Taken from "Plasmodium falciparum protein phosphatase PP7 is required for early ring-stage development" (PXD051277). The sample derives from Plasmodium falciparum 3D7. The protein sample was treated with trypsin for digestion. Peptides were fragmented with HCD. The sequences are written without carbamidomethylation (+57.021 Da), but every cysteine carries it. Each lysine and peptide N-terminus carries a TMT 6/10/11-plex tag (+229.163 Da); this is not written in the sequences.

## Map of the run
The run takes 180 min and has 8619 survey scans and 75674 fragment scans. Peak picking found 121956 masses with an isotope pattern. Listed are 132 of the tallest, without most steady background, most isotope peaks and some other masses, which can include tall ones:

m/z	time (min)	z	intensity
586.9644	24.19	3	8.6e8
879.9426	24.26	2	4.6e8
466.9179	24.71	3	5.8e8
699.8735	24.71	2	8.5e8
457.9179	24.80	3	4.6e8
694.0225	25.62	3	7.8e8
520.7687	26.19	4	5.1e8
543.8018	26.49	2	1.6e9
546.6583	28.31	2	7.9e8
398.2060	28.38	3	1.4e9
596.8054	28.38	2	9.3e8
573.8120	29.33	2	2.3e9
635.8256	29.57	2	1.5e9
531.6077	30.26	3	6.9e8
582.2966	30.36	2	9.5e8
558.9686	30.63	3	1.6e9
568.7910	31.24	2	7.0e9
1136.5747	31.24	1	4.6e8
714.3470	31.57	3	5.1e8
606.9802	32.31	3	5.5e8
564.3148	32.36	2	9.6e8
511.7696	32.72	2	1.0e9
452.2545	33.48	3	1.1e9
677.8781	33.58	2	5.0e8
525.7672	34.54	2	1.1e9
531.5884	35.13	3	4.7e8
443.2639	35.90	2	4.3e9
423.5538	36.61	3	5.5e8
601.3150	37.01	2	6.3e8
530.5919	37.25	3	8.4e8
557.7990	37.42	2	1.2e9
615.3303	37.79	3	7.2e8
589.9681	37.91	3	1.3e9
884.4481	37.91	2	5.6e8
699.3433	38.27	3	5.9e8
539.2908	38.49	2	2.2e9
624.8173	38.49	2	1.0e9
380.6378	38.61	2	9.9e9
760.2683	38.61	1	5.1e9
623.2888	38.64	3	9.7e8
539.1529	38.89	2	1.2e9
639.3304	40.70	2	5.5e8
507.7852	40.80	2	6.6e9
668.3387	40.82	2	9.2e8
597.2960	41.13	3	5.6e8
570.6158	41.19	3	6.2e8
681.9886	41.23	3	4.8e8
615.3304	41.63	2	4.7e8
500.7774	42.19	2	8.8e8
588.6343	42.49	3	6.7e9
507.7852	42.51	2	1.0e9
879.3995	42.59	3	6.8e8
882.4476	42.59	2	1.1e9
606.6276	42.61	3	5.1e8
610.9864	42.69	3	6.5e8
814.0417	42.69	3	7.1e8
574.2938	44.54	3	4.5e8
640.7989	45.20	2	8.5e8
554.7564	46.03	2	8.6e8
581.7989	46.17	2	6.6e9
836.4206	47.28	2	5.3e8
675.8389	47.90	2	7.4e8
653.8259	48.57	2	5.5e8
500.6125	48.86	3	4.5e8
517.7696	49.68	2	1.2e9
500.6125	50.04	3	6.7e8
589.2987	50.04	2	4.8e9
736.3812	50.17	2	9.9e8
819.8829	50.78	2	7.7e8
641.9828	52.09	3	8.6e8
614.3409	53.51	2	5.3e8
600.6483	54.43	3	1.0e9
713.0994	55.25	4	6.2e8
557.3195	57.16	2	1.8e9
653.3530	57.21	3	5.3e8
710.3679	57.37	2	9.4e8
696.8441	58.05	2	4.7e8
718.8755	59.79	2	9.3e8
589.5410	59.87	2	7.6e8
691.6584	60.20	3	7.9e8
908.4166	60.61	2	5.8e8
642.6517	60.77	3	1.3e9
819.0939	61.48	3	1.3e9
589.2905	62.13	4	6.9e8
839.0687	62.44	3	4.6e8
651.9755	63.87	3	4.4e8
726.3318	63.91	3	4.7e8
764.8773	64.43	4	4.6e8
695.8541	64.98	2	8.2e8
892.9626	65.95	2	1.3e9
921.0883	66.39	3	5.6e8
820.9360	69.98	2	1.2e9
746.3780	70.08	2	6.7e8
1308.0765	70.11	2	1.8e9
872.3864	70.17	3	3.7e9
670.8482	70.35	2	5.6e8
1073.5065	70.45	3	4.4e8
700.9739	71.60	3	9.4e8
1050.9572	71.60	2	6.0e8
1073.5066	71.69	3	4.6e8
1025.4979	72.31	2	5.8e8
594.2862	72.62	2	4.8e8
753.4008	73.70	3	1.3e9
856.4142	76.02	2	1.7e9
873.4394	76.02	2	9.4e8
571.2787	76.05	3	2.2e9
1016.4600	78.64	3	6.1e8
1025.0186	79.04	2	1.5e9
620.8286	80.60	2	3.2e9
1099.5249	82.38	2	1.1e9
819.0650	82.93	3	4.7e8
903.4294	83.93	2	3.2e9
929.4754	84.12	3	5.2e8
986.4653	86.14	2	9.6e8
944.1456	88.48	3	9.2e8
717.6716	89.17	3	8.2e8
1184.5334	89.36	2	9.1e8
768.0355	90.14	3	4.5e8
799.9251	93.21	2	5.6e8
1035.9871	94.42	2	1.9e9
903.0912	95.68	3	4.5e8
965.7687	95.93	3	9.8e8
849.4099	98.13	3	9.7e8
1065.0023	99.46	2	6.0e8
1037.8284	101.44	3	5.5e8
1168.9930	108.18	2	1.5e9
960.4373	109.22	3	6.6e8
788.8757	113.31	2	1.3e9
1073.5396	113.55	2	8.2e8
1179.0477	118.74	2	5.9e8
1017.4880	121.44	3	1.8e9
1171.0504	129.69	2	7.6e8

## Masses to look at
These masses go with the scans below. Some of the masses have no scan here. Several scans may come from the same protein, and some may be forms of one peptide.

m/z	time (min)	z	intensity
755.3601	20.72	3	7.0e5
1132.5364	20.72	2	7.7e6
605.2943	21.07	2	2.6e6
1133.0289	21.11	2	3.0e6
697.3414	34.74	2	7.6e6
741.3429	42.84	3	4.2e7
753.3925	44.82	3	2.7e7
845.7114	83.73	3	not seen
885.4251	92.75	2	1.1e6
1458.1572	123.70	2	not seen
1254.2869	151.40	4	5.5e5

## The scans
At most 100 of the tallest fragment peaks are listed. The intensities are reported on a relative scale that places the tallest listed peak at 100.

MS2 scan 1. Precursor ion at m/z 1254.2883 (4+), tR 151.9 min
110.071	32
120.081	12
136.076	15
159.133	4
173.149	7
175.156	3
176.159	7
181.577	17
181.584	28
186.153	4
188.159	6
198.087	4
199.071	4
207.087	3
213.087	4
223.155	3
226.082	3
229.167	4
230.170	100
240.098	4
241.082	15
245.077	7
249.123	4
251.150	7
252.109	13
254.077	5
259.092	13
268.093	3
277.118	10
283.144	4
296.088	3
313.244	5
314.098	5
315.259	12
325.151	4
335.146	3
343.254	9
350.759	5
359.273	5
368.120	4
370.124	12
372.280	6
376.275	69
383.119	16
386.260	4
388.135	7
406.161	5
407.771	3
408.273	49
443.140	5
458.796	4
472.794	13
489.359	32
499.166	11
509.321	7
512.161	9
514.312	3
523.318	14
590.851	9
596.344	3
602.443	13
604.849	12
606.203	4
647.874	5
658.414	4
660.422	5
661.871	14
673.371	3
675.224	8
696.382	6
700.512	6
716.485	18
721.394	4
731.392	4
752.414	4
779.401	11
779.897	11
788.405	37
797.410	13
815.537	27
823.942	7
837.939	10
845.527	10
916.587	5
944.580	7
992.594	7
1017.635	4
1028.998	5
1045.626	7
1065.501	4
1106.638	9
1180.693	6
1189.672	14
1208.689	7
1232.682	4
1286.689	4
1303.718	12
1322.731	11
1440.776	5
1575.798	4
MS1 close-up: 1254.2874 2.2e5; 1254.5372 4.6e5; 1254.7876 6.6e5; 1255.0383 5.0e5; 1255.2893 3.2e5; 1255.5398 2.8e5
Annotated peaks: y1 +K (376.28), y2 +L (489.36), y3 +L (602.44), y4 +N (716.49), y5 +E (845.53), y6 +F (992.59), y7 +N (1106.64), b1 +I (343.25), b2 +K (700.51), b2²⁺ (350.76), b3 +D (815.54), b3²⁺ (408.27), b4 +E (944.58), b4²⁺ (472.79), b5 +T (1045.63), b5²⁺ (523.32), b6 +Y (1208.69), b6²⁺ (604.85), b7 +N (1322.73), b7²⁺ (661.87), y8-CH4SO (1189.67), y9-CH4SO (1303.72), y10-CH4SO (1440.78), b5-H2O²⁺ (514.31), b8-H3PO4²⁺ (696.38), b10-H3PO4²⁺ (797.41), a1 (315.26), a4 (916.59), a5 (1017.64), a6 (1180.69), internal LH-CO (223.16), internal EE-H2O (241.08), internal DE (245.08), internal FE-CO (249.12), internal LH (251.15), internal HN (252.11), internal EE (259.09), internal FE (277.12), internal EEE-H2O (370.12), internal EEE (388.14), internal FEE (406.16), immonium H (110.07), immonium F (120.08), immonium Y (136.08), cleaved tag (230.17)
Putative peptide: IKDETYNS(+79.97)SDVCS(+79.97)EDEY(+79.97)FEEEELHNM(+15.99)NFENLLK
How sure: 60%
Other possibilities: IKDETYNSS(+79.97)DVCS(+79.97)EDEY(+79.97)FEEEELHNM(+15.99)NFENLLK 15%; IKDETYNS(+79.97)S(+79.97)DVCS(+79.97)EDEYFEEEELHNM(+15.99)NFENLLK 10%; IKDETYNS(+79.97)S(+79.97)DVCSEDEY(+79.97)FEEEELHNM(+15.99)NFENLLK 5%
Protein: Uncharacterized protein (PF3D7_0913600, Q8I316)

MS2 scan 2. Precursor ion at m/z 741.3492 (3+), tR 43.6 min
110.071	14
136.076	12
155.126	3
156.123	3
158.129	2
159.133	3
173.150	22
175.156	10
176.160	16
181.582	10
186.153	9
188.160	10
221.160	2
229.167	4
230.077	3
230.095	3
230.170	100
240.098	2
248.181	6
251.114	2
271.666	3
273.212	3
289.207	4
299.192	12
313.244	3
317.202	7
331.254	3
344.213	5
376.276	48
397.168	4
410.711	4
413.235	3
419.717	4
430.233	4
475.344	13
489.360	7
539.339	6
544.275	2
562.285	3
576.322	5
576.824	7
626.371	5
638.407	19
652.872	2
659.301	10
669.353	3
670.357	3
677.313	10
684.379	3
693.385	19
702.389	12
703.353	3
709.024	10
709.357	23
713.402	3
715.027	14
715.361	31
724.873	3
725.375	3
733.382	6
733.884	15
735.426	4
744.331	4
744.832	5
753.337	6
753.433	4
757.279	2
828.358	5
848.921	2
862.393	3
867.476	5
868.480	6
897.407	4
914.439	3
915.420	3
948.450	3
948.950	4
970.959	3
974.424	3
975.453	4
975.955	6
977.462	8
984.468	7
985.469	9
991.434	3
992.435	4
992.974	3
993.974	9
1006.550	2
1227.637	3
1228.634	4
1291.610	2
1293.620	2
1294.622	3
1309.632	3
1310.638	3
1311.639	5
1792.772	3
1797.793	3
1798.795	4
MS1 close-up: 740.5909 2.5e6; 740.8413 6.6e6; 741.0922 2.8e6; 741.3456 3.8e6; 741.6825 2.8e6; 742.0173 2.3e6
Annotated peaks: y1 +K (376.28), y2 +V (475.34), y3 +Y (638.41), y4 +D (753.43), y5 +N (867.48), y7²⁺ +QR (576.32), y9²⁺ +GE (669.35), y10²⁺ +Q (733.38), b1 +S(+79.97) (397.17), b4 +MND (757.28), y4-H2O (735.43), y6-NH3 (1006.55), y10-NH3²⁺ (724.87), b2-H3PO4 (430.23), b3-H3PO4 (544.28), b4-H3PO4 (659.30), immonium Y (136.08), cleaved tag (230.17), y7²⁺ isotope (576.82), y10-NH3²⁺ isotope (725.38), y5 isotope (868.48)
Putative peptide: S(+79.97)MNDQGEQRNDYVK
How sure: 99%
Protein: Uncharacterized protein (PF3D7_0913600, Q8I316)

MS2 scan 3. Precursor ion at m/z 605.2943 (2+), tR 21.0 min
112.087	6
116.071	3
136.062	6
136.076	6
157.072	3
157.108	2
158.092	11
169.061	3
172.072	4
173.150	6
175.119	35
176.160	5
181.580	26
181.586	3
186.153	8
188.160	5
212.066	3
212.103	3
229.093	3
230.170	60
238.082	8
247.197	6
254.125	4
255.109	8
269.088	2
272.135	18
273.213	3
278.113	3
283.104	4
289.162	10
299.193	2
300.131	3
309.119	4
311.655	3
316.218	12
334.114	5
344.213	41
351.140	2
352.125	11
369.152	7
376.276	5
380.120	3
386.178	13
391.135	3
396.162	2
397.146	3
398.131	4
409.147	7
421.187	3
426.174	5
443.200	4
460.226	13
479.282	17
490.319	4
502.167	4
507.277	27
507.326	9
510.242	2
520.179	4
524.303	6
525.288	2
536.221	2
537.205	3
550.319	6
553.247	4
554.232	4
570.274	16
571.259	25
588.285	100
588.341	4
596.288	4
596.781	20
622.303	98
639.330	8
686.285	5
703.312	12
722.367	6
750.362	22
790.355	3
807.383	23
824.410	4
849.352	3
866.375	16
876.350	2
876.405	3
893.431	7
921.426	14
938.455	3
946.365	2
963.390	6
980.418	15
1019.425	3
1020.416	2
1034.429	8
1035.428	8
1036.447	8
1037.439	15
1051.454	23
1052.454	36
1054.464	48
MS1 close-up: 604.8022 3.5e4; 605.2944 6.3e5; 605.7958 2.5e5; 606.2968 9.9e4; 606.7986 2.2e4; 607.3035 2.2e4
Annotated peaks: y1 +R (175.12), y2 +N (289.16), y4 +GN (460.23), y5 +Q (588.29), y6 +D (703.31), y7 +Y (866.38), b1 +N (344.21), b2 +Y (507.28), b3 +D (622.30), b4 +Q (750.36), b5 +G (807.38), b6 +N (921.43), y1-H2O (157.11), y1-NH3 (158.09), y2-NH3 (272.14), y3-NH3 (386.18), y4-NH3 (443.20), y5-NH3 (571.26), y6-NH3 (686.29), y7-NH3 (849.35), b5-NH3 (790.36), a1 (316.22), a2 (479.28), a4 (722.37), a6 (893.43), precursor-H2O²⁺ (596.29), precursor-NH3²⁺ (596.78), internal GN (172.07), internal NN (229.09), internal QGN (300.13), immonium R-NH3 (112.09), immonium Y (136.08), cleaved tag (230.17)
Putative peptide: NYDQGNNR
How sure: 99%
Protein: Arabinogalactan protein (PF3D7_1368900, A0A5K1K9A4)

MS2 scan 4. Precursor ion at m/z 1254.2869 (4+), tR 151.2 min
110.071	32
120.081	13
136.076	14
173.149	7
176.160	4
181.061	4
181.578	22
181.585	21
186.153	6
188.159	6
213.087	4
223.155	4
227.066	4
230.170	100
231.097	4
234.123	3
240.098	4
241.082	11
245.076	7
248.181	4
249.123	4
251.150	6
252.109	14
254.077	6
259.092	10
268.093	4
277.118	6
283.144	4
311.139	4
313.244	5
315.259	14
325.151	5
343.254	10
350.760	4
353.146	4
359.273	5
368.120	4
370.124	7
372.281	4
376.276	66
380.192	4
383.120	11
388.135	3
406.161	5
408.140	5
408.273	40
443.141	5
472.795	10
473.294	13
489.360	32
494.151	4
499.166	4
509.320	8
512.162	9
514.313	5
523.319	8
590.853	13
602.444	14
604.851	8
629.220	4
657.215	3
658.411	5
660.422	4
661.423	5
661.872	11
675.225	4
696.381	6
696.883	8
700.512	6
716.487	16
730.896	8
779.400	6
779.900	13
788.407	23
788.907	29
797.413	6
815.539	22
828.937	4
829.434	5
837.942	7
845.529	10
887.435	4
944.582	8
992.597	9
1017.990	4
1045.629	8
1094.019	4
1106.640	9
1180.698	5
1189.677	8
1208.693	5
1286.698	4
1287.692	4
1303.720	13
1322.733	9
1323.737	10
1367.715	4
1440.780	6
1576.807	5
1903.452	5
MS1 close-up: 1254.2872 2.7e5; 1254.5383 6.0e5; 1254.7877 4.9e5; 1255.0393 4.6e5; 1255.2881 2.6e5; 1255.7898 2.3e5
Annotated peaks: y1 +K (376.28), y2 +L (489.36), y3 +L (602.44), y4 +N (716.49), y5 +E (845.53), y6 +F (992.60), y7 +N (1106.64), y9 +NM(+15.99) (1367.72), b1 +I (343.25), b2 +K (700.51), b2²⁺ (350.76), b3 +D (815.54), b3²⁺ (408.27), b4 +E (944.58), b4²⁺ (472.80), b5 +T (1045.63), b5²⁺ (523.32), b6 +Y (1208.69), b6²⁺ (604.85), b7 +N (1322.73), b7²⁺ (661.87), y8-CH4SO (1189.68), y9-CH4SO (1303.72), y10-CH4SO (1440.78), b5-H2O²⁺ (514.31), b8-H3PO4²⁺ (696.38), b10-H3PO4²⁺ (797.41), a1 (315.26), a6 (1180.70), internal ET-H2O (213.09), internal LH-CO (223.16), internal DE-H2O (227.07), internal ET (231.10), internal EE-H2O (241.08), internal DE (245.08), internal FE-CO (249.12), internal LH (251.15), internal HN (252.11), internal EE (259.09), internal FE (277.12), internal EEE-H2O (370.12), internal ELH (380.19), internal EEE (388.14), internal FEE (406.16), internal KD (473.29), immonium H (110.07), immonium F (120.08), immonium Y (136.08), cleaved tag (230.17), b8-H3PO4²⁺ isotope (696.88), b7 isotope (1323.74)
Putative peptide: IKDETYNS(+79.97)SDVCS(+79.97)EDEY(+79.97)FEEEELHNM(+15.99)NFENLLK
How sure: 60%
Other possibilities: IKDETYNS(+79.97)S(+79.97)DVCS(+79.97)EDEYFEEEELHNM(+15.99)NFENLLK 10%; IKDETYNSS(+79.97)DVCS(+79.97)EDEY(+79.97)FEEEELHNM(+15.99)NFENLLK 10%; IKDETYNS(+79.97)S(+79.97)DVCSEDEY(+79.97)FEEEELHNM(+15.99)NFENLLK 5%
Protein: Uncharacterized protein (PF3D7_0913600, Q8I316)

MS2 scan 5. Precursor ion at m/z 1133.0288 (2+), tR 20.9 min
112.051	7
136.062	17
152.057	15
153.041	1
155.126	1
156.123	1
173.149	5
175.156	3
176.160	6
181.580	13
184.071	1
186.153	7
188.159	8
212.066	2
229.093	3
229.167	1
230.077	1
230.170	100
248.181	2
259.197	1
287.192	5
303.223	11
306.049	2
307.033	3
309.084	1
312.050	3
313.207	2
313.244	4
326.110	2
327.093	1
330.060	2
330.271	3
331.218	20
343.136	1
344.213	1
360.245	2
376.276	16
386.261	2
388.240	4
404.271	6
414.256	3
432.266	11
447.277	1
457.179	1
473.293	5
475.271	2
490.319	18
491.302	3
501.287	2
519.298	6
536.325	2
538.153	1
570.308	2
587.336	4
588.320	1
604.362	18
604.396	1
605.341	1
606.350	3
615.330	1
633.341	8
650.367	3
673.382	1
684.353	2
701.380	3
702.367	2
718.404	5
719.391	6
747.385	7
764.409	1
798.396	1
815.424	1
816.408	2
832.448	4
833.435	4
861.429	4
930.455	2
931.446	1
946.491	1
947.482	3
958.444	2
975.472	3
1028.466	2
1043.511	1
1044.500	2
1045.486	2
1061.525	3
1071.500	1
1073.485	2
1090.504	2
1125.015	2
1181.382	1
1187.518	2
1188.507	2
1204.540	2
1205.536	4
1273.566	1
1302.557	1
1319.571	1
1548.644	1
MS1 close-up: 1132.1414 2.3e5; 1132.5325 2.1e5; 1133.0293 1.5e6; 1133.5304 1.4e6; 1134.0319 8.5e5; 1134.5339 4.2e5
Annotated peaks: y1 +K (376.28), y2 +N (490.32), y3 +N (604.36), y4 +N (718.40), y5 +N (832.45), y6 +N (946.49), y7 +N(+0.98) (1061.53), b1 +T (331.22), b2 +T (432.27), b3 +S (519.30), b4 +N (633.34), b5 +N (747.39), b6 +N (861.43), b7 +N (975.47), b9 +ND (1204.54), b10 +N(+0.98) (1319.57), y2-NH3 (473.29), y3-NH3 (587.34), y4-NH3 (701.38), y5-NH3 (815.42), y7-NH3 (1044.50), y9-NH3 (1273.57), b2-H2O (414.26), b3-H2O (501.29), b4-H2O (615.33), b7-NH3 (958.44), b8-H2O (1071.50), b9-NH3 (1187.52), a1 (303.22), a2 (404.27), a3 (491.30), a5 (719.39), a6 (833.44), a7 (947.48), internal NNN (343.14), internal NNNN (457.18), cleaved tag (230.17)
Putative peptide: TTSNNNNNDN(+0.98)NNNNNK
How sure: 35%
Other possibilities: TTSNNNNNDNNNN(+0.98)NNK 30%; TTSNNNNNDNNNNN(+0.98)NK 20%; TTSNNNNNDNNN(+0.98)NNNK 5%
Protein: Helicase SKI2W, putative (PF3D7_0909900, Q8I353)

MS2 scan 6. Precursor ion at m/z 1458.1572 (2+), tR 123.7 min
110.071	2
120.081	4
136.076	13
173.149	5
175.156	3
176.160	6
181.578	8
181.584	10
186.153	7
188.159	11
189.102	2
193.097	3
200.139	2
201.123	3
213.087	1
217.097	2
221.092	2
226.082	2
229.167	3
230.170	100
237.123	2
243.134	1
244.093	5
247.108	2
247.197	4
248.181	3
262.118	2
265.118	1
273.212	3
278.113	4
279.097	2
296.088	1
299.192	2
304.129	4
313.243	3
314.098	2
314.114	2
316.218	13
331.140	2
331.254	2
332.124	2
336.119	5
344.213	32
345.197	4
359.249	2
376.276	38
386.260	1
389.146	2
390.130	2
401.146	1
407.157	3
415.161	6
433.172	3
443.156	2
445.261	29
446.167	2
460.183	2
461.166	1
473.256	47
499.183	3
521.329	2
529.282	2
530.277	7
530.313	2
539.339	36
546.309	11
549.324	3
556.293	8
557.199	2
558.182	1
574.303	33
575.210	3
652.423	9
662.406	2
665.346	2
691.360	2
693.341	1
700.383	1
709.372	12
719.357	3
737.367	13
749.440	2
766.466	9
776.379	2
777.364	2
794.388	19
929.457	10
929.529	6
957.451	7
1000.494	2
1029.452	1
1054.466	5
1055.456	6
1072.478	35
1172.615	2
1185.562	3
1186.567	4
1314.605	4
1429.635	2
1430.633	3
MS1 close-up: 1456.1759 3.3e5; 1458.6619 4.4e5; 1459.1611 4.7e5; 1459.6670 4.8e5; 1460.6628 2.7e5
Annotated peaks: y1 +K (376.28), y2 +Y (539.34), y3 +I (652.42), y4 +N (766.47), y5 +Y (929.53), y7 +NE (1172.62), b1 +N (344.21), b2 +E (473.26), b3 +T (574.30), b4 +Y (737.37), b5 +G (794.39), b6 +Y (957.45), b7 +D (1072.48), b8 +I (1185.56), b9 +E (1314.61), b10 +D (1429.64), y1-NH3 (359.25), y2-H2O (521.33), y4-NH3 (749.44), b3-H2O (556.29), b4-H2O (719.36), b5-H2O (776.38), b5-NH3 (777.36), b7-H2O (1054.47), b7-NH3 (1055.46), a1 (316.22), a2 (445.26), a3 (546.31), a4 (709.37), a6 (929.46), internal YG-CO (193.10), internal YG (221.09), internal NE-H2O (226.08), internal TY-CO (237.12), internal IE (243.13), internal NE (244.09), internal TY-H2O (247.11), internal FN (262.12), internal TY (265.12), internal YN (278.11), internal YD (279.10), internal GYD (336.12), internal NEY-H2O (389.15), internal NEY (407.16), internal YGYD (499.18), immonium F (120.08), immonium Y (136.08), cleaved tag (230.17), b8 isotope (1186.57), b10 isotope (1430.63)
Putative peptide: NETYGYDIEDS(+79.97)FNEYNIYK
How sure: 99%
Protein: Helicase SKI2W, putative (PF3D7_0909900, Q8I353)

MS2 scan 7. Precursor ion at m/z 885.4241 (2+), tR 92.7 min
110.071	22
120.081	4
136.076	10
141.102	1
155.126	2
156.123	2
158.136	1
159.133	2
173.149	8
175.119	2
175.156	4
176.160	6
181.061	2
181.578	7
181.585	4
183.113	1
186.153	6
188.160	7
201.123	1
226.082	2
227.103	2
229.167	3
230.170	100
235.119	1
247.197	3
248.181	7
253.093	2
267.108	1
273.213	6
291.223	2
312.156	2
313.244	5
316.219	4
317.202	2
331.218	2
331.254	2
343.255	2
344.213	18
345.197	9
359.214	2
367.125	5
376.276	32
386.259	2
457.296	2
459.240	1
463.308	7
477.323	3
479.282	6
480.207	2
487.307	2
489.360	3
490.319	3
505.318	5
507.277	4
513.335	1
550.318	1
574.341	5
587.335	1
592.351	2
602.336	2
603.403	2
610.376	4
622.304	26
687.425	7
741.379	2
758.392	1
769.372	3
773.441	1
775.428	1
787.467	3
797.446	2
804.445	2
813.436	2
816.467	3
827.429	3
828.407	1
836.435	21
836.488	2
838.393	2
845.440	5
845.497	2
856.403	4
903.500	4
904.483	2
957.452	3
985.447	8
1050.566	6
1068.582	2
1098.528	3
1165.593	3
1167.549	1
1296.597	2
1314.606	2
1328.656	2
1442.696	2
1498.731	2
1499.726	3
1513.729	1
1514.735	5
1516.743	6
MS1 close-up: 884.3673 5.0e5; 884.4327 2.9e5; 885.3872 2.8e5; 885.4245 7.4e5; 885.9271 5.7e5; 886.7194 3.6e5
Annotated peaks: y1 +K (376.28), y2 +E (505.32), b1 +N (344.21), b2 +Y (507.28), b3 +D (622.30), b4 +F (769.37), b5 +S (856.40), b6 +E (985.45), b7 +L (1098.53), y2-H2O (487.31), y3-H3PO4 (574.34), y4-H3PO4 (687.43), y5-H3PO4 (816.47), y6-H3PO4 (903.50), y7-H3PO4 (1050.57), y8-H3PO4 (1165.59), y9-H3PO4 (1328.66), b5-H2O (838.39), b8-H3PO4 (1167.55), b9-H3PO4 (1296.60), a1 (316.22), a2 (479.28), a4 (741.38), a5 (828.41), a6 (957.45), precursor-H3PO4²⁺ (836.44), immonium F (120.08), immonium Y (136.08), cleaved tag (230.17)
Putative peptide: NYDFSELS(+79.97)EK
How sure: 99%
Protein: Uncharacterized protein (PF3D7_1326600, A0A5K1K8I1)

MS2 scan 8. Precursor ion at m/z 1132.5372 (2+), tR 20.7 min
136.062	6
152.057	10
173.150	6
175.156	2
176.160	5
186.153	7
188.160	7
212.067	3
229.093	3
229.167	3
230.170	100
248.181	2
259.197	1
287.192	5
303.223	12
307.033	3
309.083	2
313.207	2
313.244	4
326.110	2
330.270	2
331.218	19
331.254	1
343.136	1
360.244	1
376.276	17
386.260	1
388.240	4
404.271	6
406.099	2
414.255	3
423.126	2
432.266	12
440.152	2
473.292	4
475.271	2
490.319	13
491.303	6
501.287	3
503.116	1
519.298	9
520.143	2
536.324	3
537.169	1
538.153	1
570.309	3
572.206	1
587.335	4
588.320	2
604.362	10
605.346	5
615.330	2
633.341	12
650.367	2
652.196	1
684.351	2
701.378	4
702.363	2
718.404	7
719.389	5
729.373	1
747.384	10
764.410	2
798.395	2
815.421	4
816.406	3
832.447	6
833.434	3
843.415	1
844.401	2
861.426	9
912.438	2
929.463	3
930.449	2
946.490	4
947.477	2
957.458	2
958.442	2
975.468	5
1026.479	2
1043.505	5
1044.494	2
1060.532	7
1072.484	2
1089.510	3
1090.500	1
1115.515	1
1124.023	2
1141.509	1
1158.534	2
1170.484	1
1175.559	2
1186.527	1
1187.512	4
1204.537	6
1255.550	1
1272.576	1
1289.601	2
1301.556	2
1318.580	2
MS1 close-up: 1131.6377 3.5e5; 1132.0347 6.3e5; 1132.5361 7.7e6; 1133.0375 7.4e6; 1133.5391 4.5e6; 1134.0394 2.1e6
Annotated peaks: y1 +K (376.28), y2 +N (490.32), y3 +N (604.36), y4 +N (718.40), y5 +N (832.45), y6 +N (946.49), y7 +N (1060.53), y8 +D (1175.56), y9 +N (1289.60), b1 +T (331.22), b2 +T (432.27), b3 +S (519.30), b4 +N (633.34), b5 +N (747.38), b6 +N (861.43), b7 +N (975.47), b8 +N (1089.51), b9 +D (1204.54), b10 +N (1318.58), y2-NH3 (473.29), y3-NH3 (587.34), y4-NH3 (701.38), y5-NH3 (815.42), y6-NH3 (929.46), y7-NH3 (1043.51), y8-NH3 (1158.53), y9-NH3 (1272.58), b2-H2O (414.26), b3-H2O (501.29), b4-H2O (615.33), b5-H2O (729.37), b6-H2O (843.42), b6-NH3 (844.40), b7-H2O (957.46), b7-NH3 (958.44), b8-NH3 (1072.48), b9-H2O (1186.53), b9-NH3 (1187.51), b10-NH3 (1301.56), a1 (303.22), a2 (404.27), a3 (491.30), a4 (605.35), a5 (719.39), a6 (833.43), a7 (947.48), precursor-NH3²⁺ (1124.02), internal NN (229.09), internal NNN (343.14), cleaved tag (230.17)
Putative peptide: TTSNNNNNDNNNNNNK
How sure: 99%
Protein: Helicase SKI2W, putative (PF3D7_0909900, Q8I353)

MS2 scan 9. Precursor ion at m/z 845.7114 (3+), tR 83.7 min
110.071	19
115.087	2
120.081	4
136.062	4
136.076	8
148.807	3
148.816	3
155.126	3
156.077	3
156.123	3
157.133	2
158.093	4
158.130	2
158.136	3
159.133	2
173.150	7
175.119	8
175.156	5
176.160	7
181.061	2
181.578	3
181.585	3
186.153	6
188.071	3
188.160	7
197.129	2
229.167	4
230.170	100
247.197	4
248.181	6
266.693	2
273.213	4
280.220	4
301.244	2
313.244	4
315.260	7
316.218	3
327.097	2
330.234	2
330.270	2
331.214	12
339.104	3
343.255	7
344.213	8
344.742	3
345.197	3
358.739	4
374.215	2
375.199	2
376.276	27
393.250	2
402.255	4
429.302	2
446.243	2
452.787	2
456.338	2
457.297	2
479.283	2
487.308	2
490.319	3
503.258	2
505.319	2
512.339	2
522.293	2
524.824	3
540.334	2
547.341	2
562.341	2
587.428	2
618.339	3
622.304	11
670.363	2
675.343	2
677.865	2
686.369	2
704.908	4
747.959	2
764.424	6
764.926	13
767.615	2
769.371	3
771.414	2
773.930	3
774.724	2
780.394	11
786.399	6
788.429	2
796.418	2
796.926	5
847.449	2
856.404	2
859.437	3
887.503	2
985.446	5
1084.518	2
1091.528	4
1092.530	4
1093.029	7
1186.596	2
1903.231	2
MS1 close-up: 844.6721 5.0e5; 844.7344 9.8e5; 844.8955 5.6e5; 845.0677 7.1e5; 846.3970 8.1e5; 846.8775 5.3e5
Against scan 7, this peptide measures about 765.28 Da heavier. Recurring here: scan 7's b1, b3, b4, b5 and b6.
Annotated peaks: y1 +R (175.12), y3 +QA (374.22), y4 +E (503.26), b1 +N (344.21), b3 +YD (622.30), b4 +F (769.37), b5 +S (856.40), b6 +E (985.45), y1-NH3 (158.09), y7-H3PO4²⁺ (522.29), a1 (316.22), a2 (479.28), immonium F (120.08), immonium Y (136.08), cleaved tag (230.17)
Putative peptide: NYDFSELS(+79.97)EKNS(+79.97)EQAR
How sure: 90%
Protein: Uncharacterized protein (PF3D7_1326600, A0A5K1K8I1)

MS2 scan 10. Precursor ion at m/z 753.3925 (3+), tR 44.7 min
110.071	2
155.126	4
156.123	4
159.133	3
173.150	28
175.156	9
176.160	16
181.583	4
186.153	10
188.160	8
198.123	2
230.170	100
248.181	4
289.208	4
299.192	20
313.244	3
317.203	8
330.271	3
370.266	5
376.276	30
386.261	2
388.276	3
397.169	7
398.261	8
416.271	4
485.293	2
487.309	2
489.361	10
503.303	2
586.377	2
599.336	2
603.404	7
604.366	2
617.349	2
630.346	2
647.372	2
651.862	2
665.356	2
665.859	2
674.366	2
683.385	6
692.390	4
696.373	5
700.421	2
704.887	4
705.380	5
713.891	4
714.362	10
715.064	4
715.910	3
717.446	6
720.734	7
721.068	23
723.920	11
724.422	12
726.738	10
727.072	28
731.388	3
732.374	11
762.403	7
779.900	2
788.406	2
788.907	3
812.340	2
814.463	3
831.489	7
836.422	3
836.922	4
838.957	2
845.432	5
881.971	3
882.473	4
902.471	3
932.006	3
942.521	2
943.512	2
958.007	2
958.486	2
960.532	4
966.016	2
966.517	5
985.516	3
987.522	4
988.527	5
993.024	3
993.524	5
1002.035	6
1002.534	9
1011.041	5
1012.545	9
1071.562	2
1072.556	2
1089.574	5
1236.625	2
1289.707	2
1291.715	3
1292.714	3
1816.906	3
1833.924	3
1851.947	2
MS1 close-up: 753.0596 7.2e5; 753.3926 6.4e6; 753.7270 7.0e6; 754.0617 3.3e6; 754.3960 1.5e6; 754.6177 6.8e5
Annotated peaks: y1 +K (376.28), y2 +L (489.36), y3 +N (603.40), y4 +N (717.45), y5 +N (831.49), y6 +E (960.53), y7 +E (1089.57), y8²⁺ +K (723.92), y11²⁺ +SND (881.97), b1 +S(+79.97) (397.17), b5 (812.34), y3-NH3 (586.38), y4-NH3 (700.42), y5-NH3 (814.46), y6-H2O (942.52), y6-NH3 (943.51), y7-H2O (1071.56), y7-NH3 (1072.56), b2-H3PO4 (398.26), b3-H3PO4 (485.29), b4-H3PO4 (599.34), b5-H3PO4 (714.36), b8-H3PO4²⁺ (665.36), b11-H3PO4²⁺ (836.42), precursor-H3PO4³⁺ (720.73), internal SNDK (674.37), cleaved tag (230.17), b8-H3PO4²⁺ isotope (665.86), y8²⁺ isotope (724.42), b11-H3PO4²⁺ isotope (836.92), y11²⁺ isotope (882.47)
Putative peptide: S(+79.97)VSNDKEENNNLK
How sure: 55%
Other possibilities: SVS(+79.97)NDKEENNNLK 45%
Protein: Helicase SKI2W, putative (PF3D7_0909900, Q8I353)

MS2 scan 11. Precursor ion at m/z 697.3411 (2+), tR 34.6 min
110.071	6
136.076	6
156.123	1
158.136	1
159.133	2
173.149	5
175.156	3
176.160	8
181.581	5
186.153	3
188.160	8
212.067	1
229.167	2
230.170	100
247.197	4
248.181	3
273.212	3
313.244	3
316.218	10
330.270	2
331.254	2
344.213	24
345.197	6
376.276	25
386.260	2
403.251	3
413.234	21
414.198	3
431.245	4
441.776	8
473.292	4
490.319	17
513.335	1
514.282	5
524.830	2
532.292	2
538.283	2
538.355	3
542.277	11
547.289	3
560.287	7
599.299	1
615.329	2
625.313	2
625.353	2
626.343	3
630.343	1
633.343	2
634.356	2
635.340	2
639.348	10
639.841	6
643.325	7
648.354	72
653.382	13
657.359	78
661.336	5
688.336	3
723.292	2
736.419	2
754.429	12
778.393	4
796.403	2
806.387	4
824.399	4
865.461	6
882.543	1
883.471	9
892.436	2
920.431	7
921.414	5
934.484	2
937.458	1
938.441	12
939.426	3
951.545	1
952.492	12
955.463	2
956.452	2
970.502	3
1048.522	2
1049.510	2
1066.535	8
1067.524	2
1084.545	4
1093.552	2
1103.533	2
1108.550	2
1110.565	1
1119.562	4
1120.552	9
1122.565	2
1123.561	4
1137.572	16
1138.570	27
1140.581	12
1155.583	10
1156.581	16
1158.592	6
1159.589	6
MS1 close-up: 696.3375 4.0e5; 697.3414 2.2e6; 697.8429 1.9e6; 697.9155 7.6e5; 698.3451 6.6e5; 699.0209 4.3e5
Annotated peaks: y1 +K (376.28), y2 +N (490.32), y3 +Y (653.38), y4 +T (754.43), y5 +E (883.47), b1 +N (344.21), y2-NH3 (473.29), y4-H2O (736.42), y5-H2O (865.46), y6-H3PO4 (952.49), b2-H3PO4 (413.23), b3-H3PO4 (542.28), b4-H3PO4 (643.33), b4-H2O (723.29), b5-H3PO4 (806.39), b6-H3PO4 (920.43), a1 (316.22), precursor-H3PO4²⁺ (648.35), precursor-H2O²⁺ (688.34), immonium Y (136.08), cleaved tag (230.17)
Putative peptide: NS(+79.97)ETYNK
How sure: 95%
Protein: Arabinogalactan protein (PF3D7_1368900, A0A5K1K9A4)

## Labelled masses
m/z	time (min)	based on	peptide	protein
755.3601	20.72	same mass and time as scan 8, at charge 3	TTSNNNNNDNNNNNNK	Helicase SKI2W, putative (Q8I353)
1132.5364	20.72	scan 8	TTSNNNNNDNNNNNNK	Helicase SKI2W, putative (Q8I353)
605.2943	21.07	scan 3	NYDQGNNR	Arabinogalactan protein (A0A5K1K9A4)
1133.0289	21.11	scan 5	TTSNNNNNDN(+0.98)NNNNNK (site uncertain)	Helicase SKI2W, putative (Q8I353)
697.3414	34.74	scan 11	NS(+79.97)ETYNK	Arabinogalactan protein (A0A5K1K9A4)
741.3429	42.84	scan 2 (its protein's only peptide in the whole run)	S(+79.97)MNDQGEQRNDYVK	Uncharacterized protein (Q8I316) (rests on one peptide)
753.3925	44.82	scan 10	S(+79.97)VSNDKEENNNLK (site uncertain)	Helicase SKI2W, putative (Q8I353)
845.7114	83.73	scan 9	NYDFSELS(+79.97)EKNS(+79.97)EQAR	Uncharacterized protein (A0A5K1K8I1)
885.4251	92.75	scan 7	NYDFSELS(+79.97)EK	Uncharacterized protein (A0A5K1K8I1)
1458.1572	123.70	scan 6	NETYGYDIEDS(+79.97)FNEYNIYK	Helicase SKI2W, putative (Q8I353)
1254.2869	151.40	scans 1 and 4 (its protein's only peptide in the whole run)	IKDETYNS(+79.97)SDVCS(+79.97)EDEY(+79.97)FEEEELHNM(+15.99)NFENLLK (site uncertain)	Uncharacterized protein (Q8I316) (rests on one peptide)

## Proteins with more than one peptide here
- Scans 1, 2 and 4: 2 peptides of Uncharacterized protein (PF3D7_0913600, Q8I316). These scans cover residues 171-203 and 945-958 of its 1231 residues.
- Scans 3 and 11: 2 peptides of Arabinogalactan protein (PF3D7_1368900, A0A5K1K9A4). These scans cover residues 322-329 and 442-448 of its 450 residues.
- Scans 5, 6, 8 and 10: 3 peptides of Helicase SKI2W, putative (PF3D7_0909900, Q8I353). These scans cover residues 32-63 and 987-1002 of its 1373 residues.
- Scans 7 and 9: 2 peptides of Uncharacterized protein (PF3D7_1326600, A0A5K1K8I1). These scans cover residues 173-188 of its 4780 residues.